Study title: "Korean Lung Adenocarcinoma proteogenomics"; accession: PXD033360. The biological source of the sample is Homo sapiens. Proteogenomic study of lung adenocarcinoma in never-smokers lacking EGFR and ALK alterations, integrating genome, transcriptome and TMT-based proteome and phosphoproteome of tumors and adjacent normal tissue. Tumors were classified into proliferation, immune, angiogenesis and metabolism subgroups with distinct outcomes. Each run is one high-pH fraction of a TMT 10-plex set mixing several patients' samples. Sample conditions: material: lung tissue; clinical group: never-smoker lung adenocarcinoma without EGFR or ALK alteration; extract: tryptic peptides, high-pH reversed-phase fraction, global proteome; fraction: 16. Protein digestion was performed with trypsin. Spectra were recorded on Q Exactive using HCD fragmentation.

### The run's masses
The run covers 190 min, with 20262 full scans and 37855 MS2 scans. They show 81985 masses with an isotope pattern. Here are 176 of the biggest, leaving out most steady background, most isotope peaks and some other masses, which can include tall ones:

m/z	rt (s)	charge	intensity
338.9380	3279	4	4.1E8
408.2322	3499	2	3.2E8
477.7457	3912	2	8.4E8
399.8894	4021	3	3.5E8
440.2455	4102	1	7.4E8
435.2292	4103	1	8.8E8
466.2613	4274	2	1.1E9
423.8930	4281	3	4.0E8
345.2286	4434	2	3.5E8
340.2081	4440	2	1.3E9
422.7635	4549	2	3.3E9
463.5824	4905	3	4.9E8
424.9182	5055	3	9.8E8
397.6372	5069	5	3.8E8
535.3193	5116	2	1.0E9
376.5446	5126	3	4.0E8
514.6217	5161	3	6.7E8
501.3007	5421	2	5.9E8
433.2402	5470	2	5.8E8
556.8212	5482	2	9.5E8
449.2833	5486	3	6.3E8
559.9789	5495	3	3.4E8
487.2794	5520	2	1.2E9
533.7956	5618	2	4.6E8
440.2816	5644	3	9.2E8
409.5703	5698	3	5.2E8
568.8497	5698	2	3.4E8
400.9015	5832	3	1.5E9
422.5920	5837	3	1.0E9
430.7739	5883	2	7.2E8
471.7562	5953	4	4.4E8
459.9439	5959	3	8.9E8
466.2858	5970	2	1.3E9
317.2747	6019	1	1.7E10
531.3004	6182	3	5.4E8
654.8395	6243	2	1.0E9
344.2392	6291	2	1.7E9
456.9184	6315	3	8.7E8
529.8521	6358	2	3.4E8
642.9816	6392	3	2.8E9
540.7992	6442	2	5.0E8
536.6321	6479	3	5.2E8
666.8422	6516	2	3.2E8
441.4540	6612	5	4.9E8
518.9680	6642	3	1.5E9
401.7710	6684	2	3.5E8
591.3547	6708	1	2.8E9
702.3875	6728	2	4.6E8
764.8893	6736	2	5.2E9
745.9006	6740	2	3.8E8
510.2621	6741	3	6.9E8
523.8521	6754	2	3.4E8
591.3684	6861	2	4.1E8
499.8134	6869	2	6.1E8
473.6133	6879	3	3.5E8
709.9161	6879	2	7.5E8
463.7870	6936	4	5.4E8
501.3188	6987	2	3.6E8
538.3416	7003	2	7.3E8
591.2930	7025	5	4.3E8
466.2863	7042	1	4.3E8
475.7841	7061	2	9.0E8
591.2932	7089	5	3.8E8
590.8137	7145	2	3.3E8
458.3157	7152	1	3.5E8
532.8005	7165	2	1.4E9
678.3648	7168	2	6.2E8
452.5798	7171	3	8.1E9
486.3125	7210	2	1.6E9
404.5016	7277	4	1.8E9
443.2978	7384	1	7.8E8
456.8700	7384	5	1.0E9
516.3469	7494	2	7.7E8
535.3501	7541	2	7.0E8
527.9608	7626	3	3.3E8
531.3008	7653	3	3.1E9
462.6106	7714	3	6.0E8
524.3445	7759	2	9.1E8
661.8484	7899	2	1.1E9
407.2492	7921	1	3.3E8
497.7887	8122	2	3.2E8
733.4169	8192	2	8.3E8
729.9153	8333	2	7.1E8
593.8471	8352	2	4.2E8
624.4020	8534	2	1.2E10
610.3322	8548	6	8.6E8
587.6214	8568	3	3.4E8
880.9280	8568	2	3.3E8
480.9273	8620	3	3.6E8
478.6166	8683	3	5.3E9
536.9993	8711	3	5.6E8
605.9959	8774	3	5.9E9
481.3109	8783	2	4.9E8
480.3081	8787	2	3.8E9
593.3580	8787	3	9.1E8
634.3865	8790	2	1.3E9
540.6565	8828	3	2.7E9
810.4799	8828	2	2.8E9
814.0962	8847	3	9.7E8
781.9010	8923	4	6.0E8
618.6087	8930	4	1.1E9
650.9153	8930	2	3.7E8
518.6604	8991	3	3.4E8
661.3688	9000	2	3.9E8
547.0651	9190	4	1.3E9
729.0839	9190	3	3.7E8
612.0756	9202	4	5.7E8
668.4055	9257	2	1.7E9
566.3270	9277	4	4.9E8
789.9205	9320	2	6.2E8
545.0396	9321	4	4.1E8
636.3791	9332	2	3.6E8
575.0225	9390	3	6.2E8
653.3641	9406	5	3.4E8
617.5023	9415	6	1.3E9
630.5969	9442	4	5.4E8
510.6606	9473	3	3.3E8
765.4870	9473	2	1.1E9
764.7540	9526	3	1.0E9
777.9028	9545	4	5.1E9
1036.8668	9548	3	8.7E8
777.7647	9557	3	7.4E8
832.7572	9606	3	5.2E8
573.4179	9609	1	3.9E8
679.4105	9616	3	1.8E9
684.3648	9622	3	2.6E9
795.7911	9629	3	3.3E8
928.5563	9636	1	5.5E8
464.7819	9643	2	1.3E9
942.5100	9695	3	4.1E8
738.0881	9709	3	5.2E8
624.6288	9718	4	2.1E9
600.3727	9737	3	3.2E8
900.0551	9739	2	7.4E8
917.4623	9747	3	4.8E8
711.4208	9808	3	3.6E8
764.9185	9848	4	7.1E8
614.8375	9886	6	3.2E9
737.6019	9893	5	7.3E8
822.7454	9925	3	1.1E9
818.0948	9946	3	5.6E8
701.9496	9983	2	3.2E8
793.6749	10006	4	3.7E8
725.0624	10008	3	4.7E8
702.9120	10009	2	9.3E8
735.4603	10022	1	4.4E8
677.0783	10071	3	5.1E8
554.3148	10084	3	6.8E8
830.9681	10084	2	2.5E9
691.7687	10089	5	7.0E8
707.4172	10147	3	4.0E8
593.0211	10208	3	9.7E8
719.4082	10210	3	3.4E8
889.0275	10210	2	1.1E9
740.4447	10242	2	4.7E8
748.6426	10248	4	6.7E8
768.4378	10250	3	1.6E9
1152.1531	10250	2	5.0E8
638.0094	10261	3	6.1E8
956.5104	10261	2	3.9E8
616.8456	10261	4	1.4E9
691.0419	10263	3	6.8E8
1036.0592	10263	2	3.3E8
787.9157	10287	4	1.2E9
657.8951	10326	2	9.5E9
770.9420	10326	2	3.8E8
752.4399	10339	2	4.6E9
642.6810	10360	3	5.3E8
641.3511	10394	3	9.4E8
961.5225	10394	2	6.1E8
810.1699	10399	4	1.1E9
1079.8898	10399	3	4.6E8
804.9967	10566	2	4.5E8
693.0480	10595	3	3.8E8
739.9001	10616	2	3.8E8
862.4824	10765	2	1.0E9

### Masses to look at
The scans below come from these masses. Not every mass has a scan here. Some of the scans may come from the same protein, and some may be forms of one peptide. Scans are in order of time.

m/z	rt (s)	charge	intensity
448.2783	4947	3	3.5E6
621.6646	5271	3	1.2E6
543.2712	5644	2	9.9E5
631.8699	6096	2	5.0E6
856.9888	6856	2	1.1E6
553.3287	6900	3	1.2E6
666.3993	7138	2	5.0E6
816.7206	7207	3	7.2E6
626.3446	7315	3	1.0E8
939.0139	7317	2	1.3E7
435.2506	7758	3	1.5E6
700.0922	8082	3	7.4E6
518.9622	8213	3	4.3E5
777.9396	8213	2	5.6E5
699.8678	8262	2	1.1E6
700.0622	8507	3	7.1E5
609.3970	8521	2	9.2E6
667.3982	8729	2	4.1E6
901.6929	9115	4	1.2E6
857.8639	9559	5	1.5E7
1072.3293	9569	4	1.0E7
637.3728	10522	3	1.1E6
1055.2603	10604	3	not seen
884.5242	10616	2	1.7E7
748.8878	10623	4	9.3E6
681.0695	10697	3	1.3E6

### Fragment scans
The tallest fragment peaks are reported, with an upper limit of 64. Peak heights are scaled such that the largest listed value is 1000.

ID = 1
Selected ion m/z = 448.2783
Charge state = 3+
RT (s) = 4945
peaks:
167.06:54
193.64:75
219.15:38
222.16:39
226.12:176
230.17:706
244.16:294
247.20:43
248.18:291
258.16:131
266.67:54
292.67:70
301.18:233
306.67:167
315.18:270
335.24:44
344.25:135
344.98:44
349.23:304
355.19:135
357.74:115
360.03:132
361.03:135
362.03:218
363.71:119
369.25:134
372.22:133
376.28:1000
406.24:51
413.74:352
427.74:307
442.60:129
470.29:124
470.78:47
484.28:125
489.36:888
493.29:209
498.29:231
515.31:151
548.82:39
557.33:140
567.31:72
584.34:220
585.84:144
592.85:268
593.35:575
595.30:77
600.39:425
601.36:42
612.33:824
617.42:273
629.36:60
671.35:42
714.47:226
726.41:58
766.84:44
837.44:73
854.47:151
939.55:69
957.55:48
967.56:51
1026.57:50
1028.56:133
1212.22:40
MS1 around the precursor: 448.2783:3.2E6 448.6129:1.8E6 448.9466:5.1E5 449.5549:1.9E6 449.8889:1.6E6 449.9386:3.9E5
Ranked matches:
  [TMT6plex]-RENPQLK[TMT6plex] | 99%
Source protein: Protein OS-9 (OS9, Q13438)
Identified fragments: [(376.28, "y1 +K[TMT6plex]"), (489.36, "y2 +L"), (617.42, "y3 +Q"), (714.47, "y4 +P"), (357.74, "y4²⁺"), (957.55, "y6 +EN"), (193.64, "b1²⁺ +[TMT6plex]-R"), (515.31, "b2 +E"), (258.16, "b2²⁺"), (629.36, "b3 +N"), (315.18, "b3²⁺"), (726.41, "b4 +P"), (363.71, "b4²⁺"), (854.47, "b5 +Q"), (427.74, "b5²⁺"), (484.28, "b6²⁺ +L"), (600.39, "y3-NH3"), (349.23, "y4-NH3²⁺"), (939.55, "y6-H2O"), (498.29, "b2-NH3"), (612.33, "b3-NH3"), (306.67, "b3-NH3²⁺"), (355.19, "b4-NH3²⁺"), (837.44, "b5-NH3"), (601.36, "a3"), (442.60, "parent-NH3³⁺"), (226.12, "internal PQ"), (230.17, "tag ion")]

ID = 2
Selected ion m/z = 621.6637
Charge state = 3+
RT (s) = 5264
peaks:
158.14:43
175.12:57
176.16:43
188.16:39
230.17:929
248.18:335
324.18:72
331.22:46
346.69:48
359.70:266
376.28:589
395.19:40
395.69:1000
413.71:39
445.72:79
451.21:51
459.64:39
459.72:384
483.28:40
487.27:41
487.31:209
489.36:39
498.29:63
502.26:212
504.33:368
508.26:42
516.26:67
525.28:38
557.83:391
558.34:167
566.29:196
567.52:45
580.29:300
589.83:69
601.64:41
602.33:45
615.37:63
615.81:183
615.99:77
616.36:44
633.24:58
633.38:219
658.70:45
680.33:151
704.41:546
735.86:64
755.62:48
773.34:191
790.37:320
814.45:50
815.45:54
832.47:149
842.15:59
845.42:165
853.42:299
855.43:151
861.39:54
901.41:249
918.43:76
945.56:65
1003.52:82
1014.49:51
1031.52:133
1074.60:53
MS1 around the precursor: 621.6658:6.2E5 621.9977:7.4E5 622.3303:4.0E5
Ranked matches:
  [TMT6plex]-ERC[Carbamidomethyl]DQLQAEQK[TMT6plex] | 98%
Source protein: Tax1-binding protein 1 (TAX1BP1, Q86VP1)
Identified fragments: [(376.28, "y1 +K[TMT6plex]"), (504.33, "y2 +Q"), (633.38, "y3 +E"), (704.41, "y4 +A"), (832.47, "y5 +Q"), (945.56, "y6 +L"), (502.26, "y10³⁺"), (790.37, "b4"), (395.69, "b4²⁺"), (918.43, "b5 +Q"), (459.72, "b5²⁺"), (1031.52, "b6 +L"), (516.26, "b6²⁺"), (580.29, "b7²⁺ +Q"), (615.81, "b8²⁺ +A"), (680.33, "b9²⁺ +E"), (487.31, "y2-NH3"), (615.37, "y3-H2O"), (814.45, "y5-H2O"), (815.45, "y5-NH3"), (498.29, "b2-NH3"), (773.34, "b4-NH3"), (901.41, "b5-NH3"), (451.21, "b5-NH3²⁺"), (1014.49, "b6-NH3"), (331.22, "a1"), (1003.52, "a6"), (615.99, "parent-NH3³⁺"), (230.17, "tag ion")]

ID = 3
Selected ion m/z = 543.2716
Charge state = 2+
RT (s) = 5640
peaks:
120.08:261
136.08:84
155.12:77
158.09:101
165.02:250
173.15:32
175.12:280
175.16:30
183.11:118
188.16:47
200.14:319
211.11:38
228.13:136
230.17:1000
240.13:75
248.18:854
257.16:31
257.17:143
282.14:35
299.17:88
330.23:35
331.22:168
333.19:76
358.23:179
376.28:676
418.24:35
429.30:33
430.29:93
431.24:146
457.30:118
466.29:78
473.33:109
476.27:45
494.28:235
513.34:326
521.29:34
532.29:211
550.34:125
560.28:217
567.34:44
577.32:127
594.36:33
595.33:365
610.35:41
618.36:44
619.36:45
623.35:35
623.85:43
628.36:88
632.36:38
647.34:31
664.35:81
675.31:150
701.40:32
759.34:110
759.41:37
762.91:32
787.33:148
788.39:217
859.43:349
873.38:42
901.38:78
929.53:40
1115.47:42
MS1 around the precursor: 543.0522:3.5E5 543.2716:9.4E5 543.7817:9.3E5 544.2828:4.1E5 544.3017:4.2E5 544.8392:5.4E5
Ranked matches: unknown

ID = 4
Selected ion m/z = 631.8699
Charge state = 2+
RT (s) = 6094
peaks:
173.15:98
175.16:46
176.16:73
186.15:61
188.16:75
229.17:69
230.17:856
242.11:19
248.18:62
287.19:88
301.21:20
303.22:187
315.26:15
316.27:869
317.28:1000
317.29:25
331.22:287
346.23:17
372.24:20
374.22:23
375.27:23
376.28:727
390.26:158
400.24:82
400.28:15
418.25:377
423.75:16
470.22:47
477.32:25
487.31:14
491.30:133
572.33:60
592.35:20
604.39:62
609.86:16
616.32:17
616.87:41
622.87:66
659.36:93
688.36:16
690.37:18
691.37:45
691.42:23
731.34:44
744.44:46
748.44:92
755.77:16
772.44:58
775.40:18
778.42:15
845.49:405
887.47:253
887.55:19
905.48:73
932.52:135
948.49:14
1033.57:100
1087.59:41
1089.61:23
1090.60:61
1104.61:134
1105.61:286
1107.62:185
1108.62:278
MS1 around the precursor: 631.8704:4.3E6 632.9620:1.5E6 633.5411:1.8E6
Ranked matches:
  [TMT6plex]-TSPGSLDK[TMT6plex] | 99%
Source protein: Ribosome-recycling factor, mitochondrial (MRRF, Q96E11)
Identified fragments: [(376.28, "y1 +K[TMT6plex]"), (491.30, "y2 +D"), (604.39, "y3 +L"), (691.42, "y4 +S"), (748.44, "y5 +G"), (845.49, "y6 +P"), (932.52, "y7 +S"), (331.22, "b1 +[TMT6plex]-T"), (418.25, "b2 +S"), (572.33, "b4 +PG"), (659.36, "b5 +S"), (772.44, "b6 +L"), (887.47, "b7 +D"), (400.24, "b2-H2O"), (303.22, "a1"), (390.26, "a2"), (487.31, "a3"), (744.44, "a6"), (622.87, "parent-H2O²⁺"), (242.11, "internal SPG"), (470.22, "internal PGSLD"), (230.17, "tag ion")]

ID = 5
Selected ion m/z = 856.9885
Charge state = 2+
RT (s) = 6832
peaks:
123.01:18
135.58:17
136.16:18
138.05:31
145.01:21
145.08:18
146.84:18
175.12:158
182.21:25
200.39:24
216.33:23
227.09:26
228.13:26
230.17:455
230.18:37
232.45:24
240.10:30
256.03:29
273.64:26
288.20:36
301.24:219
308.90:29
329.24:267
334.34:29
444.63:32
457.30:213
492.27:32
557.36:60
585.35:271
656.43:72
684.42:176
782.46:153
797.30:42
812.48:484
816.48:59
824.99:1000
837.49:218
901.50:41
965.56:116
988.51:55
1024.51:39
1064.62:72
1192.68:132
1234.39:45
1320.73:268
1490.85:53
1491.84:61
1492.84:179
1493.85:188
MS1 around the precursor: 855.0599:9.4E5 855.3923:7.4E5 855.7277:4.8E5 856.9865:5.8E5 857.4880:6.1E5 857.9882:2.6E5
Ranked matches:
  [TMT6plex]-VQQVQPAM[Oxidation]QAVIR | 99%
Source protein: Protein Niban 2 (NIBAN2, Q96TA1)
Identified fragments: [(175.12, "y1 +R"), (288.20, "y2 +I"), (329.24, "b1 +[TMT6plex]-V"), (457.30, "b2 +Q"), (585.35, "b3 +Q"), (684.42, "b4 +V"), (812.48, "b5 +Q"), (837.49, "y8-CH4SO"), (1064.62, "y10-CH4SO"), (1192.68, "y11-CH4SO"), (1320.73, "y12-CH4SO"), (301.24, "a1"), (557.36, "a3"), (656.43, "a4"), (824.99, "parent-CH4SO²⁺"), (230.17, "tag ion")]

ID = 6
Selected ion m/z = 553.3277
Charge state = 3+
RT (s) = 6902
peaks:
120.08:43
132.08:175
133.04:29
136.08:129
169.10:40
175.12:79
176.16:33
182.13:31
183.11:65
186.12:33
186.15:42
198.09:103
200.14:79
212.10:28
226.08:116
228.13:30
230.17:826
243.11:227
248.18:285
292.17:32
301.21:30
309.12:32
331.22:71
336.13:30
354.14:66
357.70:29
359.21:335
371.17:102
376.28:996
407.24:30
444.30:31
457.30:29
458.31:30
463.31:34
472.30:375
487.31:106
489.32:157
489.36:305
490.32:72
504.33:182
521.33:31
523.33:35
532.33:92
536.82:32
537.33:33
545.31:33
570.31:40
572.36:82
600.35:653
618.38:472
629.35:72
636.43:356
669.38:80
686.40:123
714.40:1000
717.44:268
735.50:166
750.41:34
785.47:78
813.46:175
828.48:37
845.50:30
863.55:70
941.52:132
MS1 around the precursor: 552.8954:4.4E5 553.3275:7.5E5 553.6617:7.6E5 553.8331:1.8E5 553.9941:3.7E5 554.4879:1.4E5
Ranked matches:
  [TMT6plex]-ELQNVQVNQK[TMT6plex] | 99%
Source protein: Inositol-trisphosphate 3-kinase B (ITPKB, P27987)
Identified fragments: [(376.28, "y1 +K[TMT6plex]"), (504.33, "y2 +Q"), (618.38, "y3 +N"), (717.44, "y4 +V"), (845.50, "y5 +Q"), (359.21, "b1 +[TMT6plex]-E"), (472.30, "b2 +L"), (600.35, "b3 +Q"), (714.40, "b4 +N"), (813.46, "b5 +V"), (941.52, "b6 +Q"), (487.31, "y2-NH3"), (828.48, "y5-NH3"), (331.22, "a1"), (444.30, "a2"), (572.36, "a3"), (686.40, "a4"), (785.47, "a5"), (200.14, "internal VQ-CO"), (228.13, "internal VQ"), (243.11, "internal QN"), (230.17, "tag ion")]

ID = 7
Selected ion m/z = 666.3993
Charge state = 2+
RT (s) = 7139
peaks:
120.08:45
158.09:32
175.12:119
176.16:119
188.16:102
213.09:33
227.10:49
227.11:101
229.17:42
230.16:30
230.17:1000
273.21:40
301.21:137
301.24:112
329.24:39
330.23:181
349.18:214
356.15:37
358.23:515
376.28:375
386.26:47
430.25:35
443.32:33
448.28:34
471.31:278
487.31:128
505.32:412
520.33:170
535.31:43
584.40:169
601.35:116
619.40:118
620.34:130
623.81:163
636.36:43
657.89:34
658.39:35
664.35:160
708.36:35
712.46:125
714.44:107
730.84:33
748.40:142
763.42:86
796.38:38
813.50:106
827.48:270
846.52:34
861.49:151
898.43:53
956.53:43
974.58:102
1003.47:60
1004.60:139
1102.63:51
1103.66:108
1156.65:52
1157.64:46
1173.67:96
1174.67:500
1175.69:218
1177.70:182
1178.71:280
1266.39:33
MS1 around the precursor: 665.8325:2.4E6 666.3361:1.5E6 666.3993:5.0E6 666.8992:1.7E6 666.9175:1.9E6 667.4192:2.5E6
Ranked matches:
  [TMT6plex]-QLLQDEK[TMT6plex] | 99%
Source protein: Tax1-binding protein 1 (TAX1BP1, Q86VP1)
Identified fragments: [(376.28, "y1 +K[TMT6plex]"), (505.32, "y2 +E"), (620.34, "y3 +D"), (748.40, "y4 +Q"), (861.49, "y5 +L"), (974.58, "y6 +L"), (358.23, "b1 +[TMT6plex]-Q"), (471.31, "b2 +L"), (584.40, "b3 +L"), (712.46, "b4 +Q"), (827.48, "b5 +D"), (956.53, "b6 +E"), (487.31, "y2-H2O"), (330.23, "a1"), (443.32, "a2"), (657.89, "parent-NH3²⁺"), (230.17, "tag ion"), (658.39, "parent-NH3²⁺ isotope")]
Probably co-isolated: [TMT6plex]-VGTGGIVGSK[TMT6plex] (2+), giving b2 386.26, y3 520.33, b5 601.35, y4 619.40, b6 714.44, b7 813.50, y7 846.52, y9 1004.60

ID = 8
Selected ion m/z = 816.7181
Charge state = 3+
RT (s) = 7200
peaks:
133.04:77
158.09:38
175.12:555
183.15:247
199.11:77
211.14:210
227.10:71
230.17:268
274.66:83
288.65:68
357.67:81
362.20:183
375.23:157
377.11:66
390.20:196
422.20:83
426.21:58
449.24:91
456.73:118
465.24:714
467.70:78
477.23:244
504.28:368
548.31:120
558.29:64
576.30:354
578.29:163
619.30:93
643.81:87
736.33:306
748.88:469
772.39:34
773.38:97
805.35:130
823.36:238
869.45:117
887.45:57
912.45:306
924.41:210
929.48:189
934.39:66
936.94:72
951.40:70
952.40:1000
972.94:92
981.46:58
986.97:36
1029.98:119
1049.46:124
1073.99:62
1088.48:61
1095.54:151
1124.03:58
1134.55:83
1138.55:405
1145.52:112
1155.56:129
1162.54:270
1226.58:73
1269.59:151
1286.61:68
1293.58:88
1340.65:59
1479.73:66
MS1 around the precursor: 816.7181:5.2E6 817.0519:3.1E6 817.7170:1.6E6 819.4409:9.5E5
Ranked matches:
  [TMT6plex]-C[Carbamidomethyl]SVC[Carbamidomethyl]SEPIMPEPGRDETVR | 99%
Source protein: Zyxin (ZYX, Q15942)
Identified fragments: [(175.12, "y1 +R"), (375.23, "y3 +TV"), (504.28, "y4 +E"), (619.30, "y5 +D"), (929.48, "y8 +PGR"), (465.24, "y8²⁺"), (1155.56, "y10 +PE"), (578.29, "y10²⁺"), (1286.61, "y11 +M"), (643.81, "y11²⁺"), (748.88, "y13²⁺ +PI"), (936.94, "y16²⁺ +C[Carbamidomethyl]SE"), (1029.98, "y18²⁺ +SV"), (390.20, "b1 +[TMT6plex]-C[Carbamidomethyl]"), (477.23, "b2 +S"), (576.30, "b3 +V"), (736.33, "b4 +C[Carbamidomethyl]"), (823.36, "b5 +S"), (952.40, "b6 +E"), (1049.46, "b7 +P"), (1162.54, "b8 +I"), (1293.58, "b9 +M"), (972.94, "b15²⁺"), (158.09, "y1-NH3"), (912.45, "y8-NH3"), (456.73, "y8-NH3²⁺"), (1138.55, "y10-NH3"), (1269.59, "y11-NH3"), (1479.73, "y13-NH3"), (558.29, "b3-H2O"), (805.35, "b5-H2O"), (934.39, "b6-H2O"), (362.20, "a1"), (449.24, "a2"), (548.31, "a3"), (924.41, "a6"), (1134.55, "a8"), (183.15, "internal PI-CO"), (199.11, "internal EP-CO"), (211.14, "internal PI"), (227.10, "internal EP"), (377.11, "internal C[Carbamidomethyl]SE"), (426.21, "internal PGRD"), (133.04, "Imm-C(cam)"), (230.17, "tag ion")]

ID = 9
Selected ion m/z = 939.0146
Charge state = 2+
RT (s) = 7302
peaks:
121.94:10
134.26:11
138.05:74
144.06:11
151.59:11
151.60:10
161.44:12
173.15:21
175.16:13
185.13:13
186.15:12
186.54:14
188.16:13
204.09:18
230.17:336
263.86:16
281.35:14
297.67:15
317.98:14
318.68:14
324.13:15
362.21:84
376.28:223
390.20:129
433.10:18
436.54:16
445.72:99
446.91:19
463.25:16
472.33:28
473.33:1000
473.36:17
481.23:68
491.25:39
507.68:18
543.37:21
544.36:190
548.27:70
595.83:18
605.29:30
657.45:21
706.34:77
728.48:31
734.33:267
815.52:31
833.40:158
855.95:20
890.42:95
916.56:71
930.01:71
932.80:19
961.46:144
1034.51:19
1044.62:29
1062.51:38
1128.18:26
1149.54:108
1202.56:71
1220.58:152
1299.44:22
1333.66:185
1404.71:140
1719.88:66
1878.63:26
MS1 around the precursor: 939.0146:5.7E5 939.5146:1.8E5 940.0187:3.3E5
Ranked matches:
  [TMT6plex]-C[Carbamidomethyl]TGGEVGATSALAPK[TMT6plex] | 99%
Source protein: Large ribosomal subunit protein uL11 (RPL12, P30050)
Identified fragments: [(376.28, "y1 +K[TMT6plex]"), (473.33, "y2 +P"), (544.36, "y3 +A"), (657.45, "y4 +L"), (728.48, "y5 +A"), (815.52, "y6 +S"), (916.56, "y7 +T"), (1044.62, "y9 +GA"), (390.20, "b1 +[TMT6plex]-C[Carbamidomethyl]"), (491.25, "b2 +T"), (548.27, "b3 +G"), (605.29, "b4 +G"), (734.33, "b5 +E"), (833.40, "b6 +V"), (890.42, "b7 +G"), (961.46, "b8 +A"), (1062.51, "b9 +T"), (1149.54, "b10 +S"), (1220.58, "b11 +A"), (1333.66, "b12 +L"), (1404.71, "b13 +A"), (1202.56, "b11-H2O"), (362.21, "a1"), (463.25, "a2"), (706.34, "a5"), (1034.51, "a9"), (930.01, "parent-H2O²⁺"), (185.13, "internal AL"), (230.17, "tag ion")]

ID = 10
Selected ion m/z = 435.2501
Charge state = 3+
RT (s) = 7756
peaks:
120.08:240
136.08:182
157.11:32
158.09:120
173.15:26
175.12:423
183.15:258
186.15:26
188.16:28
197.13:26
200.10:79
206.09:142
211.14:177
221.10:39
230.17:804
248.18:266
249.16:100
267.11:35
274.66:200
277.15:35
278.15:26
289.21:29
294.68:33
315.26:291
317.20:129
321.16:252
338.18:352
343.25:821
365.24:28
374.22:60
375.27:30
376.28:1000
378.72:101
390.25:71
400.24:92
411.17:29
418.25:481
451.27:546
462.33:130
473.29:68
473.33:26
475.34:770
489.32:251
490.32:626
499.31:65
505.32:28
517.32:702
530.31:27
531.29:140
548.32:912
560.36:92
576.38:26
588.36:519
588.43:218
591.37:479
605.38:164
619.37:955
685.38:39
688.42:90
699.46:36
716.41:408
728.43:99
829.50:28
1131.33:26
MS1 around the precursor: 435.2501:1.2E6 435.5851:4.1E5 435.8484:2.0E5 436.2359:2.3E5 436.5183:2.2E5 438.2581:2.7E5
Ranked matches:
  [TMT6plex]-LFEHPLYR | 99%
Source protein: Extracellular serine/threonine protein kinase FAM20C (FAM20C, Q8IXL6)
Identified fragments: [(175.12, "y1 +R"), (338.18, "y2 +Y"), (451.27, "y3 +L"), (548.32, "y4 +P"), (274.66, "y4²⁺"), (685.38, "y5 +H"), (343.25, "b1 +[TMT6plex]-L"), (490.32, "b2 +F"), (619.37, "b3 +E"), (378.72, "b4²⁺ +H"), (157.11, "y1-H2O"), (158.09, "y1-NH3"), (321.16, "y2-NH3"), (530.31, "y4-H2O"), (531.29, "y4-NH3"), (315.26, "a1"), (462.33, "a2"), (591.37, "a3"), (183.15, "internal PL-CO"), (211.14, "internal PL"), (249.16, "internal LY-CO"), (267.11, "internal EH"), (277.15, "internal LY"), (120.08, "Imm-F"), (136.08, "Imm-Y"), (230.17, "tag ion")]

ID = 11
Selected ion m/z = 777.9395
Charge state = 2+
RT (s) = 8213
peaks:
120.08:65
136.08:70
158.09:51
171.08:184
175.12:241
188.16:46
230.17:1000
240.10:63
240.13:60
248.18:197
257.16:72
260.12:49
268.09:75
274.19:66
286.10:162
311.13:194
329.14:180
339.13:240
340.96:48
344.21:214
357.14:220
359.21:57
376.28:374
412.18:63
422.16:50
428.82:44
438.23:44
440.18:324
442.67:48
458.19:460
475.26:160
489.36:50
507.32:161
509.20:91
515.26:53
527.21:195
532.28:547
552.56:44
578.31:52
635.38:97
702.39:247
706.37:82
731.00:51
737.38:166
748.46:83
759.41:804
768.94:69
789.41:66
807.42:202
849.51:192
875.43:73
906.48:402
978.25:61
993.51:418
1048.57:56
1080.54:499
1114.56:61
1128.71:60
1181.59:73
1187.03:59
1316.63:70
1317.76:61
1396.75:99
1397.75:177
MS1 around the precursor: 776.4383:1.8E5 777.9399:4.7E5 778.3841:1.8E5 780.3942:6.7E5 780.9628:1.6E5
Ranked matches:
  [TMT6plex]-NSFQTLQMK[TMT6plex] | 99%
Source protein: Diamine oxidase [copper-containing] (AOC1, P19801)
Identified fragments: [(376.28, "y1 +K[TMT6plex]"), (507.32, "y2 +M"), (635.38, "y3 +Q"), (748.46, "y4 +L"), (849.51, "y5 +T"), (344.21, "b1 +[TMT6plex]-N"), (578.31, "b3 +SF"), (706.37, "b4 +Q"), (807.42, "b5 +T"), (1048.57, "b7 +LQ"), (789.41, "b5-H2O"), (768.94, "parent-H2O²⁺"), (120.08, "Imm-F"), (230.17, "tag ion")]

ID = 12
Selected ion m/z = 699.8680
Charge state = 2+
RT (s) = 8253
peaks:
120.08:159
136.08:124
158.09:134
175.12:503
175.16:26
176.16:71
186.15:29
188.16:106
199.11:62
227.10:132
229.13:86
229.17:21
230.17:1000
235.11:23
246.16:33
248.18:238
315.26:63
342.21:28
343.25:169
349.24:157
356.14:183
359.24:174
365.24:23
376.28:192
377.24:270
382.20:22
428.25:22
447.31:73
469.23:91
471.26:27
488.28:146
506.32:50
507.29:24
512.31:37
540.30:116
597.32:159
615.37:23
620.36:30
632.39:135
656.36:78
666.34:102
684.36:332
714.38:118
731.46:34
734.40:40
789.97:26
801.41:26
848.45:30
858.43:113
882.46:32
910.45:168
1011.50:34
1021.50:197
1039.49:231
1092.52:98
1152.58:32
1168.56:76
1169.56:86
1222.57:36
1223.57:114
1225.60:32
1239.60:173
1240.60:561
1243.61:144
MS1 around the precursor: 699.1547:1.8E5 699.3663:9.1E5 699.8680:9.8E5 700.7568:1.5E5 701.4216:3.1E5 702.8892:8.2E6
Ranked matches:
  [TMT6plex]-FYGSPEELAR with an M+1 precursor | 99%
Source protein: Diamine oxidase [copper-containing] (AOC1, P19801)
Identified fragments: [(175.12, "y1 +R"), (246.16, "y2 +A"), (359.24, "y3 +L"), (488.28, "y4 +E"), (714.38, "y6 +PE"), (801.41, "y7 +S"), (858.43, "y8 +G"), (1021.50, "y9 +Y"), (377.24, "b1 +[TMT6plex]-F"), (540.30, "b2 +Y"), (597.32, "b3 +G"), (684.36, "b4 +S"), (910.45, "b6 +PE"), (1039.49, "b7 +E"), (1152.58, "b8 +L"), (158.09, "y1-NH3"), (229.13, "y2-NH3"), (342.21, "y3-NH3"), (471.26, "y4-NH3"), (666.34, "b4-H2O"), (349.24, "a1"), (512.31, "a2"), (656.36, "a4"), (882.46, "a6"), (1011.50, "a7"), (199.11, "internal PE-CO"), (227.10, "internal PE"), (356.14, "internal PEE"), (469.23, "internal PEEL"), (120.08, "Imm-F"), (136.08, "Imm-Y"), (230.17, "tag ion")]

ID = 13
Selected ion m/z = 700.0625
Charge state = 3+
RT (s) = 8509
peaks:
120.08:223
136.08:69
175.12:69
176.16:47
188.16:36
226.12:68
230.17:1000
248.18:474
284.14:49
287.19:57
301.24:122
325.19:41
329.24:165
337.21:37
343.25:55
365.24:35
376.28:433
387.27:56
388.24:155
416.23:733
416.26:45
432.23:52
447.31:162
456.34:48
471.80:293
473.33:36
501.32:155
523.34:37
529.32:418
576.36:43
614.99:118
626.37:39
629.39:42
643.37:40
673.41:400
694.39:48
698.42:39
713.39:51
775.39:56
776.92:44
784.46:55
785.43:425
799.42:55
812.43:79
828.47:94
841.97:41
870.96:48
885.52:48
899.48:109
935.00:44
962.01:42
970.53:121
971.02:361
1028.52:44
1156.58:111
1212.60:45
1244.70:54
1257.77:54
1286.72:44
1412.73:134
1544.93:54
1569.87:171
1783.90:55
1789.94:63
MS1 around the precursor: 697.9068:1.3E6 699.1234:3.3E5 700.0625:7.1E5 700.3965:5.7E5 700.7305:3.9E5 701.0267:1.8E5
Ranked matches:
  [TMT6plex]-GEIPWSQELRPEAK[TMT6plex] | 99%
Source protein: 3-phosphoinositide-dependent protein kinase 1 (PDPK1, O15530)
Identified fragments: [(376.28, "y1 +K[TMT6plex]"), (447.31, "y2 +A"), (576.36, "y3 +E"), (673.41, "y4 +P"), (337.21, "y4²⁺"), (471.80, "y6²⁺ +LR"), (1286.72, "y9 +SQE"), (1569.87, "y11 +PW"), (785.43, "y11²⁺"), (841.97, "y12²⁺ +I"), (287.19, "b1 +[TMT6plex]-G"), (416.23, "b2 +E"), (529.32, "b3 +I"), (626.37, "b4 +P"), (899.48, "b6 +WS"), (1156.58, "b8 +QE"), (713.39, "b10²⁺ +LR"), (776.92, "y11-NH3²⁺"), (388.24, "a2"), (501.32, "a3"), (284.14, "internal PW"), (230.17, "tag ion")]

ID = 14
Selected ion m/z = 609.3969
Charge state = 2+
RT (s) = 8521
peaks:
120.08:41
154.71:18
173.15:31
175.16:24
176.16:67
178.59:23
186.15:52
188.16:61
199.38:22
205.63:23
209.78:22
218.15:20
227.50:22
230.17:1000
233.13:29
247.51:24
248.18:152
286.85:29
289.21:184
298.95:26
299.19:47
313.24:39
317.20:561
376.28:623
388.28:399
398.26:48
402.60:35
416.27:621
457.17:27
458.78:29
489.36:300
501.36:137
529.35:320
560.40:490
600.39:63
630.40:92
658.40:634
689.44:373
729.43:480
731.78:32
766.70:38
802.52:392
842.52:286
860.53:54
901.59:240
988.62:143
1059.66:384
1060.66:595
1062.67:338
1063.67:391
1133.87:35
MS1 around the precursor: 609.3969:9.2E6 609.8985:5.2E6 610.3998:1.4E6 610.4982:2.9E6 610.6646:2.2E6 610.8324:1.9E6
Ranked matches:
  [TMT6plex]-SVIEALK[TMT6plex] | 99%
Source protein: Ribosome-recycling factor, mitochondrial (MRRF, Q96E11)
Identified fragments: [(376.28, "y1 +K[TMT6plex]"), (489.36, "y2 +L"), (560.40, "y3 +A"), (689.44, "y4 +E"), (802.52, "y5 +I"), (901.59, "y6 +V"), (317.20, "b1 +[TMT6plex]-S"), (416.27, "b2 +V"), (529.35, "b3 +I"), (658.40, "b4 +E"), (729.43, "b5 +A"), (842.52, "b6 +L"), (398.26, "b2-H2O"), (289.21, "a1"), (388.28, "a2"), (501.36, "a3"), (630.40, "a4"), (600.39, "parent-H2O²⁺"), (230.17, "tag ion")]

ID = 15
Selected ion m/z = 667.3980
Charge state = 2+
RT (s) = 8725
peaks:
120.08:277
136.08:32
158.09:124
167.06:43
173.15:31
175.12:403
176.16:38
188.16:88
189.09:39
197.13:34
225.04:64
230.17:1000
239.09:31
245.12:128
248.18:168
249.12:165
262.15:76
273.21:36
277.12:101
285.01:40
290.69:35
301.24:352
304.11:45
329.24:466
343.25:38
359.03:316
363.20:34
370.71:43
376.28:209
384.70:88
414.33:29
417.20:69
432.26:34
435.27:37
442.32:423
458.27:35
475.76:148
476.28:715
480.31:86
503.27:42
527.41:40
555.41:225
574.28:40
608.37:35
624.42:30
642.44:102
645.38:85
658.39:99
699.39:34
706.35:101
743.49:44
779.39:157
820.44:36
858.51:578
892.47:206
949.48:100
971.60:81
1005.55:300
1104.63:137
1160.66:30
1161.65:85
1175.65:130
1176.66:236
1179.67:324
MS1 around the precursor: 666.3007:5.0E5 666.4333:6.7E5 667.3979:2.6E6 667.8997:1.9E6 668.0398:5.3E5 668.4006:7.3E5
Ranked matches:
  [TMT6plex]-VLISTDLTSR | 99%
Source protein: Probable ATP-dependent RNA helicase DDX20 (DDX20, Q9UHI6)
Identified fragments: [(175.12, "y1 +R"), (262.15, "y2 +S"), (363.20, "y3 +T"), (476.28, "y4 +L"), (779.39, "y7 +STD"), (892.47, "y8 +I"), (1005.55, "y9 +L"), (329.24, "b1 +[TMT6plex]-V"), (442.32, "b2 +L"), (555.41, "b3 +I"), (642.44, "b4 +S"), (743.49, "b5 +T"), (858.51, "b6 +D"), (971.60, "b7 +L"), (158.09, "y1-NH3"), (245.12, "y2-NH3"), (458.27, "y4-H2O"), (574.28, "y5-NH3"), (624.42, "b4-H2O"), (301.24, "a1"), (414.33, "a2"), (527.41, "a3"), (658.39, "parent-H2O²⁺"), (189.09, "internal ST"), (304.11, "internal STD"), (417.20, "internal ISTD"), (230.17, "tag ion")]

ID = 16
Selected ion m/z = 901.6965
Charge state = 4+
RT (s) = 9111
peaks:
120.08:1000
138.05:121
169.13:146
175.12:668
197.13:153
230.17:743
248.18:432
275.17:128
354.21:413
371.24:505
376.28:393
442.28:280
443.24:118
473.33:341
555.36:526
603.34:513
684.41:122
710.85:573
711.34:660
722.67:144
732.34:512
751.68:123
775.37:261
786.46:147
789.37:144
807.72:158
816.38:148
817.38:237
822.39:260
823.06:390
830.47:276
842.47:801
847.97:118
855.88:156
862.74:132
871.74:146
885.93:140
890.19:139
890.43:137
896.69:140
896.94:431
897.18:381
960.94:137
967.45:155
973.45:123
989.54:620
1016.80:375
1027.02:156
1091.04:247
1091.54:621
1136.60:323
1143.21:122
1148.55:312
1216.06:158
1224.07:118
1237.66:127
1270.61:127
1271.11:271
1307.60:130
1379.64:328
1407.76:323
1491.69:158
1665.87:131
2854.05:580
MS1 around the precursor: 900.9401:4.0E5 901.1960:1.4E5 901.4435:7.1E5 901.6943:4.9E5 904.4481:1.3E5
Ranked matches:
  [TMT6plex]-YRAPQGC[Carbamidomethyl]SGVDEC[Carbamidomethyl]ARQEGLTFFGTELAPVR with an M+3 precursor | 90%
Source protein: Pre-B-cell leukemia transcription factor-interacting protein 1 (PBXIP1, Q96AQ6)
Identified fragments: [(175.12, "y1 +R"), (371.24, "y3 +PV"), (442.28, "y4 +A"), (555.36, "y5 +L"), (684.41, "y6 +E"), (842.47, "y8 +GT"), (989.54, "y9 +F"), (1136.60, "y10 +F"), (1237.66, "y11 +T"), (1407.76, "y13 +GL"), (1091.04, "y19²⁺"), (1148.55, "y20²⁺ +D"), (275.17, "b2²⁺ +[TMT6plex]-YR"), (710.85, "b11²⁺"), (775.37, "b12²⁺ +E"), (822.39, "b20³⁺"), (354.21, "y3-NH3"), (603.34, "b3-NH3"), (443.24, "b6-NH3²⁺"), (1224.07, "b20-H2O²⁺"), (896.69, "parent-NH3⁴⁺"), (169.13, "internal PV-CO"), (197.13, "internal PV"), (120.08, "Imm-F"), (230.17, "tag ion"), (711.34, "b11²⁺ isotope"), (896.94, "parent-NH3⁴⁺ isotope"), (1091.54, "y19²⁺ isotope")]

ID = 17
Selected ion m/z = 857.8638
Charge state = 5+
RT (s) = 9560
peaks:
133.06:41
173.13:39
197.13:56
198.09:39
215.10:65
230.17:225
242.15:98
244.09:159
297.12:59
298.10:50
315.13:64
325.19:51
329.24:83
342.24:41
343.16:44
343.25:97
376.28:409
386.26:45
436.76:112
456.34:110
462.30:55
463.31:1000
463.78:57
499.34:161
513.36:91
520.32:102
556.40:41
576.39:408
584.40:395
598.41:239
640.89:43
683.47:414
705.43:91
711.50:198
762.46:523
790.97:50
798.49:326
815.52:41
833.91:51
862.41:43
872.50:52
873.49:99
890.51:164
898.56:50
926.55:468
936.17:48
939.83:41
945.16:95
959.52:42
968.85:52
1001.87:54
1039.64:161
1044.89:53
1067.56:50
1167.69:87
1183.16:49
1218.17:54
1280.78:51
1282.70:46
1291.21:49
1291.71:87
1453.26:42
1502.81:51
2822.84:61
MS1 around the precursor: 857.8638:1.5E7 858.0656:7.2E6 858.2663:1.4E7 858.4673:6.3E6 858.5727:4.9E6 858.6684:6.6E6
Ranked matches:
  [TMT6plex]-IIGAVDQIQLTQAQLEERQAEM[Oxidation]EGAVQSIQGELSK[TMT6plex] | 99%
Source protein: Caveolae-associated protein 1 (CAVIN1, Q6NZI2)
Identified fragments: [(376.28, "y1 +K[TMT6plex]"), (463.31, "y2 +S"), (576.39, "y3 +L"), (705.43, "y4 +E"), (762.46, "y5 +G"), (890.51, "y6 +Q"), (343.25, "b1 +[TMT6plex]-I"), (456.34, "b2 +I"), (513.36, "b3 +G"), (584.40, "b4 +A"), (683.47, "b5 +V"), (798.49, "b6 +D"), (926.55, "b7 +Q"), (1039.64, "b8 +I"), (1167.69, "b9 +Q"), (1280.78, "b10 +L"), (1218.17, "b20²⁺"), (1282.70, "b21²⁺ +E"), (872.50, "y6-H2O"), (873.49, "y6-NH3"), (436.76, "y6-H2O²⁺"), (556.40, "a4"), (898.56, "a7"), (215.10, "internal VD"), (242.15, "internal QI"), (244.09, "internal DQ"), (297.12, "internal QGE-H2O"), (315.13, "internal QGE"), (343.16, "internal VDQ"), (230.17, "tag ion")]

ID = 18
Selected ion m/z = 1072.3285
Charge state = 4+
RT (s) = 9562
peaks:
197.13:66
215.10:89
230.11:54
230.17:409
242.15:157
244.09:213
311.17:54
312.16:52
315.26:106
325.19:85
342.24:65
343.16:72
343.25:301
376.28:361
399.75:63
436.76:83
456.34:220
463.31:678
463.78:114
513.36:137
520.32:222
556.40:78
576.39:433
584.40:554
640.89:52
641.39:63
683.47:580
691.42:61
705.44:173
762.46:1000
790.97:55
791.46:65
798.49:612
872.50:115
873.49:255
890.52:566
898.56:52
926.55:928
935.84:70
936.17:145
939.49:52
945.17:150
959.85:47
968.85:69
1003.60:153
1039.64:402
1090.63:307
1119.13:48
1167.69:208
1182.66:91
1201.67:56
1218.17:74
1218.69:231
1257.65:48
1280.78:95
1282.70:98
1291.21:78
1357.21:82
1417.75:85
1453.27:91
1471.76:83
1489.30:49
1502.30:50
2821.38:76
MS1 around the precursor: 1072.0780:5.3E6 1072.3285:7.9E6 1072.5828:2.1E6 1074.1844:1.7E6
Ranked matches:
  [TMT6plex]-IIGAVDQIQLTQAQLEERQAEM[Oxidation]EGAVQSIQGELSK[TMT6plex] with an M+1 precursor | 99%
Source protein: Caveolae-associated protein 1 (CAVIN1, Q6NZI2)
Identified fragments: [(376.28, "y1 +K[TMT6plex]"), (463.31, "y2 +S"), (576.39, "y3 +L"), (705.44, "y4 +E"), (762.46, "y5 +G"), (890.52, "y6 +Q"), (1003.60, "y7 +I"), (1090.63, "y8 +S"), (1218.69, "y9 +Q"), (343.25, "b1 +[TMT6plex]-I"), (456.34, "b2 +I"), (513.36, "b3 +G"), (584.40, "b4 +A"), (683.47, "b5 +V"), (798.49, "b6 +D"), (926.55, "b7 +Q"), (1039.64, "b8 +I"), (1167.69, "b9 +Q"), (1280.78, "b10 +L"), (1182.66, "b19²⁺"), (1218.17, "b20²⁺ +A"), (1282.70, "b21²⁺ +E"), (872.50, "y6-H2O"), (873.49, "y6-NH3"), (436.76, "y6-H2O²⁺"), (1201.67, "y9-NH3"), (315.26, "a1"), (556.40, "a4"), (898.56, "a7"), (215.10, "internal VD"), (230.11, "internal TQ"), (242.15, "internal QI"), (244.09, "internal DQ"), (343.16, "internal VDQ"), (230.17, "tag ion")]

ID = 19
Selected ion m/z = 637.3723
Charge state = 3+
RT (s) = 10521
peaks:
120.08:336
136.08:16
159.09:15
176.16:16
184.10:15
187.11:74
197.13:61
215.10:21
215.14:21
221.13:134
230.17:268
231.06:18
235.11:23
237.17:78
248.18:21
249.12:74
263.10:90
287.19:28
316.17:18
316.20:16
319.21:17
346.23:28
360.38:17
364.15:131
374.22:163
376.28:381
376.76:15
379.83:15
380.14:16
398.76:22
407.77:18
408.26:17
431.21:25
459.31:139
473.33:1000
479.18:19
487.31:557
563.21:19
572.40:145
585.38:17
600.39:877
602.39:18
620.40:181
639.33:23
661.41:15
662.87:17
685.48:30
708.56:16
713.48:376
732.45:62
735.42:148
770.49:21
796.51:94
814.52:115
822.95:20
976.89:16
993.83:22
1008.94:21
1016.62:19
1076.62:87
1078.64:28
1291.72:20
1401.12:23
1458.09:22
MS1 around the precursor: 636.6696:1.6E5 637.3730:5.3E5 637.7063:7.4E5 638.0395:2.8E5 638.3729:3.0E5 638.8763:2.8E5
Ranked matches:
  [TMT6plex]-GSLIITFDVDFPK[TMT6plex] | 99%
Source protein: DnaJ homolog subfamily B member 11 (DNAJB11, Q9UBS4)
Identified fragments: [(376.28, "y1 +K[TMT6plex]"), (473.33, "y2 +P"), (237.17, "y2²⁺"), (620.40, "y3 +F"), (735.42, "y4 +D"), (287.19, "b1 +[TMT6plex]-G"), (374.22, "b2 +S"), (487.31, "b3 +L"), (600.39, "b4 +I"), (713.48, "b5 +I"), (814.52, "b6 +T"), (1076.62, "b8 +FD"), (602.39, "y3-H2O"), (796.51, "b6-H2O"), (346.23, "a2"), (459.31, "a3"), (572.40, "a4"), (685.48, "a5"), (187.11, "internal DV-CO"), (197.13, "internal IT-H2O"), (215.10, "internal DV"), (215.14, "internal IT"), (221.13, "internal TF-CO"), (235.11, "internal FD-CO"), (249.12, "internal TF"), (263.10, "internal FD"), (364.15, "internal TFD"), (120.08, "Imm-F"), (230.17, "tag ion")]

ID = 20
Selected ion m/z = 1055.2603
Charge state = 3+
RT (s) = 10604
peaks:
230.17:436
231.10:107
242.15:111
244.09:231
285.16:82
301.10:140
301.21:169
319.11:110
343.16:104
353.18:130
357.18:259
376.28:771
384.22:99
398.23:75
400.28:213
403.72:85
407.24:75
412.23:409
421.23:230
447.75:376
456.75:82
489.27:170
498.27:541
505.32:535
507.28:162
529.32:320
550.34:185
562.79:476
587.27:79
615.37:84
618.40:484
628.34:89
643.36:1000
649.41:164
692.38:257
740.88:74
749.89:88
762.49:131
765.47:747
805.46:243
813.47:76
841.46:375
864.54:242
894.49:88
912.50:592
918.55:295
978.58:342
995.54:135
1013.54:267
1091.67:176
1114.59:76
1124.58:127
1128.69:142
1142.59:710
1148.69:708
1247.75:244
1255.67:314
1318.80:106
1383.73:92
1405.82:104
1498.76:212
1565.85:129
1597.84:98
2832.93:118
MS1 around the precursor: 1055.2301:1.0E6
Ranked matches:
  [TMT6plex]-YGIEILPLPVMGGQSQSSDVVIVSSK[TMT6plex] with an M+2 precursor | 90%
Source protein: Protein OS-9 (OS9, Q13438)
Identified fragments: [(376.28, "y1 +K[TMT6plex]"), (550.34, "y3 +SS"), (649.41, "y4 +V"), (762.49, "y5 +I"), (692.38, "b4"), (805.46, "b5 +I"), (918.55, "b6 +L"), (1128.69, "b8 +PL"), (230.17, "tag ion")]

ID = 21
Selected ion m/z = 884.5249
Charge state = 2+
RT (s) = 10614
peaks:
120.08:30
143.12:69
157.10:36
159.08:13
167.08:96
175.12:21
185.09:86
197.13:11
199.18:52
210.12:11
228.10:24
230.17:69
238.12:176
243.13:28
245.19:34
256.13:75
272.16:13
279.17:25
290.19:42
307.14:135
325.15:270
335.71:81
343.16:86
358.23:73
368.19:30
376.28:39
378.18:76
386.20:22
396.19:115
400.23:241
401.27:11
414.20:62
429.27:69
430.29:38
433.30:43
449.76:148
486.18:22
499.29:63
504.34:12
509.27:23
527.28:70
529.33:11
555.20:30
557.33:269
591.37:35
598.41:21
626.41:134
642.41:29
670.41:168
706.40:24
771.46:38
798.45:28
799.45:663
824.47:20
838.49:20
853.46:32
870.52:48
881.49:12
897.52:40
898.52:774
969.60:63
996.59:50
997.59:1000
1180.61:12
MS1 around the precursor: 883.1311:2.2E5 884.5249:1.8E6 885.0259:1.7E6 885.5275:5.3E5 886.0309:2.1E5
Ranked matches:
  [TMT6plex]-QAQIEVVPSASALII | 99%
Source protein: Large ribosomal subunit protein uL11 (RPL12, P30050)
Identified fragments: [(245.19, "y2 +II"), (771.46, "y8"), (870.52, "y9 +V"), (969.60, "y10 +V"), (358.23, "b1 +[TMT6plex]-Q"), (429.27, "b2 +A"), (557.33, "b3 +Q"), (670.41, "b4 +I"), (799.45, "b5 +E"), (898.52, "b6 +V"), (997.59, "b7 +V"), (881.49, "b6-NH3"), (401.27, "a2"), (529.33, "a3"), (642.41, "a4"), (157.10, "internal PS-CO"), (159.08, "internal SA"), (167.08, "internal PS-H2O"), (185.09, "internal PS"), (197.13, "internal VP"), (238.12, "internal PSA-H2O"), (243.13, "internal IE"), (256.13, "internal PSA"), (272.16, "internal SAL"), (343.16, "internal PSAS"), (414.20, "internal PSASA"), (527.28, "internal PSASAL"), (230.17, "tag ion")]

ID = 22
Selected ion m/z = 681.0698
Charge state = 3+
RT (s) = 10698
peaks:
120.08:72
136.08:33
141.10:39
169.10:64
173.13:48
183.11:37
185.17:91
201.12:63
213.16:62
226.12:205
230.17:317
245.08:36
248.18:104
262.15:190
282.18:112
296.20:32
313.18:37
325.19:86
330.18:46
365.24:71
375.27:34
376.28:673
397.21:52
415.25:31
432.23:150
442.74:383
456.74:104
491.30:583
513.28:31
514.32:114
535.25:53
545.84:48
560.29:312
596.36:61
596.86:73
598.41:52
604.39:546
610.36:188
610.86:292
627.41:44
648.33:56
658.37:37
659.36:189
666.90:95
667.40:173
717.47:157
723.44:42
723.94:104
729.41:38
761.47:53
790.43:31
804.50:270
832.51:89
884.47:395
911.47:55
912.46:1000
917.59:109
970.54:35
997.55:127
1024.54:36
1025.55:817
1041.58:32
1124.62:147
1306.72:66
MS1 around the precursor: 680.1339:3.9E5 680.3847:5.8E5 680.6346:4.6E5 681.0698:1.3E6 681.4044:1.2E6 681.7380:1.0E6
Ranked matches:
  [TMT6plex]-SDQVN[Ammonia-loss]GVLVLSLLDK[TMT6plex] | 70%
  something else | 30%
Source protein: Caveolae-associated protein 1 (CAVIN1, Q6NZI2), if the peptide is right
Identified fragments: [(376.28, "y1 +K[TMT6plex]"), (491.30, "y2 +D"), (604.39, "y3 +L"), (717.47, "y4 +L"), (804.50, "y5 +S"), (917.59, "y6 +L"), (432.23, "b2 +[TMT6plex]-SD"), (560.29, "b3 +Q"), (659.36, "b4 +V"), (912.46, "b7 +N[Ammonia-loss]GV"), (1025.55, "b8 +L"), (1124.62, "b9 +V"), (1306.72, "b11-H2O"), (884.47, "a7"), (997.55, "a8"), (173.13, "internal LS-CO"), (183.11, "internal LS-H2O"), (185.17, "internal VL-CO"), (201.12, "internal LS"), (213.16, "internal VL"), (230.17, "tag ion")]

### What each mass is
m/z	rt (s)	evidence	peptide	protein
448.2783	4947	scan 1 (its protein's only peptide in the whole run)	[TMT6plex]-RENPQLK[TMT6plex]	OS9 (rests on one peptide)
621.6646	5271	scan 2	[TMT6plex]-ERC[Carbamidomethyl]DQLQAEQK[TMT6plex]	TAX1BP1
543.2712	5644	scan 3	no label	-
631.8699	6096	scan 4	[TMT6plex]-TSPGSLDK[TMT6plex]	MRRF
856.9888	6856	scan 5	[TMT6plex]-VQQVQPAM[Oxidation]QAVIR	NIBAN2
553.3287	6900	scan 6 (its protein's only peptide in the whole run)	[TMT6plex]-ELQNVQVNQK[TMT6plex]	ITPKB (rests on one peptide)
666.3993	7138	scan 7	[TMT6plex]-QLLQDEK[TMT6plex]	TAX1BP1
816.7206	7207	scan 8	[TMT6plex]-C[Carbamidomethyl]SVC[Carbamidomethyl]SEPIMPEPGRDETVR	ZYX
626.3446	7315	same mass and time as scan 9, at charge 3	[TMT6plex]-C[Carbamidomethyl]TGGEVGATSALAPK[TMT6plex]	RPL12
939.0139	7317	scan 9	[TMT6plex]-C[Carbamidomethyl]TGGEVGATSALAPK[TMT6plex]	RPL12
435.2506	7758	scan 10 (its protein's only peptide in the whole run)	[TMT6plex]-LFEHPLYR	FAM20C (rests on one peptide)
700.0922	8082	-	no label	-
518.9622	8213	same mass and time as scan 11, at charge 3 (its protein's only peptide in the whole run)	[TMT6plex]-NSFQTLQMK[TMT6plex]	AOC1 (rests on one peptide)
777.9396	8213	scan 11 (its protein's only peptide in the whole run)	[TMT6plex]-NSFQTLQMK[TMT6plex]	AOC1 (rests on one peptide)
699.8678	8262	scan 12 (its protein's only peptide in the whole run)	[TMT6plex]-FYGSPEELAR with an M+1 precursor	AOC1 (rests on one peptide)
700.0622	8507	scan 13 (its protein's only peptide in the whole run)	[TMT6plex]-GEIPWSQELRPEAK[TMT6plex]	PDPK1 (rests on one peptide)
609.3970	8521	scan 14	[TMT6plex]-SVIEALK[TMT6plex]	MRRF
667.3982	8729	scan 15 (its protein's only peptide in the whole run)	[TMT6plex]-VLISTDLTSR	DDX20 (rests on one peptide)
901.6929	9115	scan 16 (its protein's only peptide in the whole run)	[TMT6plex]-YRAPQGC[Carbamidomethyl]SGVDEC[Carbamidomethyl]ARQEGLTFFGTELAPVR with an M+3 precursor	PBXIP1 (rests on one peptide)
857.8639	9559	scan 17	[TMT6plex]-IIGAVDQIQLTQAQLEERQAEM[Oxidation]EGAVQSIQGELSK[TMT6plex]	CAVIN1
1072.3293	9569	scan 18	[TMT6plex]-IIGAVDQIQLTQAQLEERQAEM[Oxidation]EGAVQSIQGELSK[TMT6plex] with an M+1 precursor	CAVIN1
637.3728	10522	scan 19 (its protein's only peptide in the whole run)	[TMT6plex]-GSLIITFDVDFPK[TMT6plex]	DNAJB11 (rests on one peptide)
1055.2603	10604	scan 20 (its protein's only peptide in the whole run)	[TMT6plex]-YGIEILPLPVMGGQSQSSDVVIVSSK[TMT6plex] with an M+2 precursor	OS9 (rests on one peptide)
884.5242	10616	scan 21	[TMT6plex]-QAQIEVVPSASALII	RPL12
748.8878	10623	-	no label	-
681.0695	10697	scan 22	[TMT6plex]-SDQVN[Ammonia-loss]GVLVLSLLDK[TMT6plex] (uncertain)	CAVIN1, if the peptide is right

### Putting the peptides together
- Scans 1 and 20: 2 peptides of Protein OS-9 (OS9, Q13438). These scans cover residues 41-66 and 564-570 of its 667 residues.
- Scans 2 and 7: 2 peptides of Tax1-binding protein 1 (TAX1BP1, Q86VP1). These scans cover residues 194-204 and 543-549 of its 789 residues.
- Scans 4 and 14: 2 peptides of Ribosome-recycling factor, mitochondrial (MRRF, Q96E11). These scans cover residues 94-100 and 111-118 of its 262 residues.
- Scans 9 and 21: 2 peptides of Large ribosomal subunit protein uL11 (RPL12, P30050). These scans cover residues 17-31 and 68-82 of its 165 residues.
- Scans 11 and 12: 2 peptides of Diamine oxidase [copper-containing] (AOC1, P19801). These scans cover residues 242-251 and 527-535 of its 751 residues.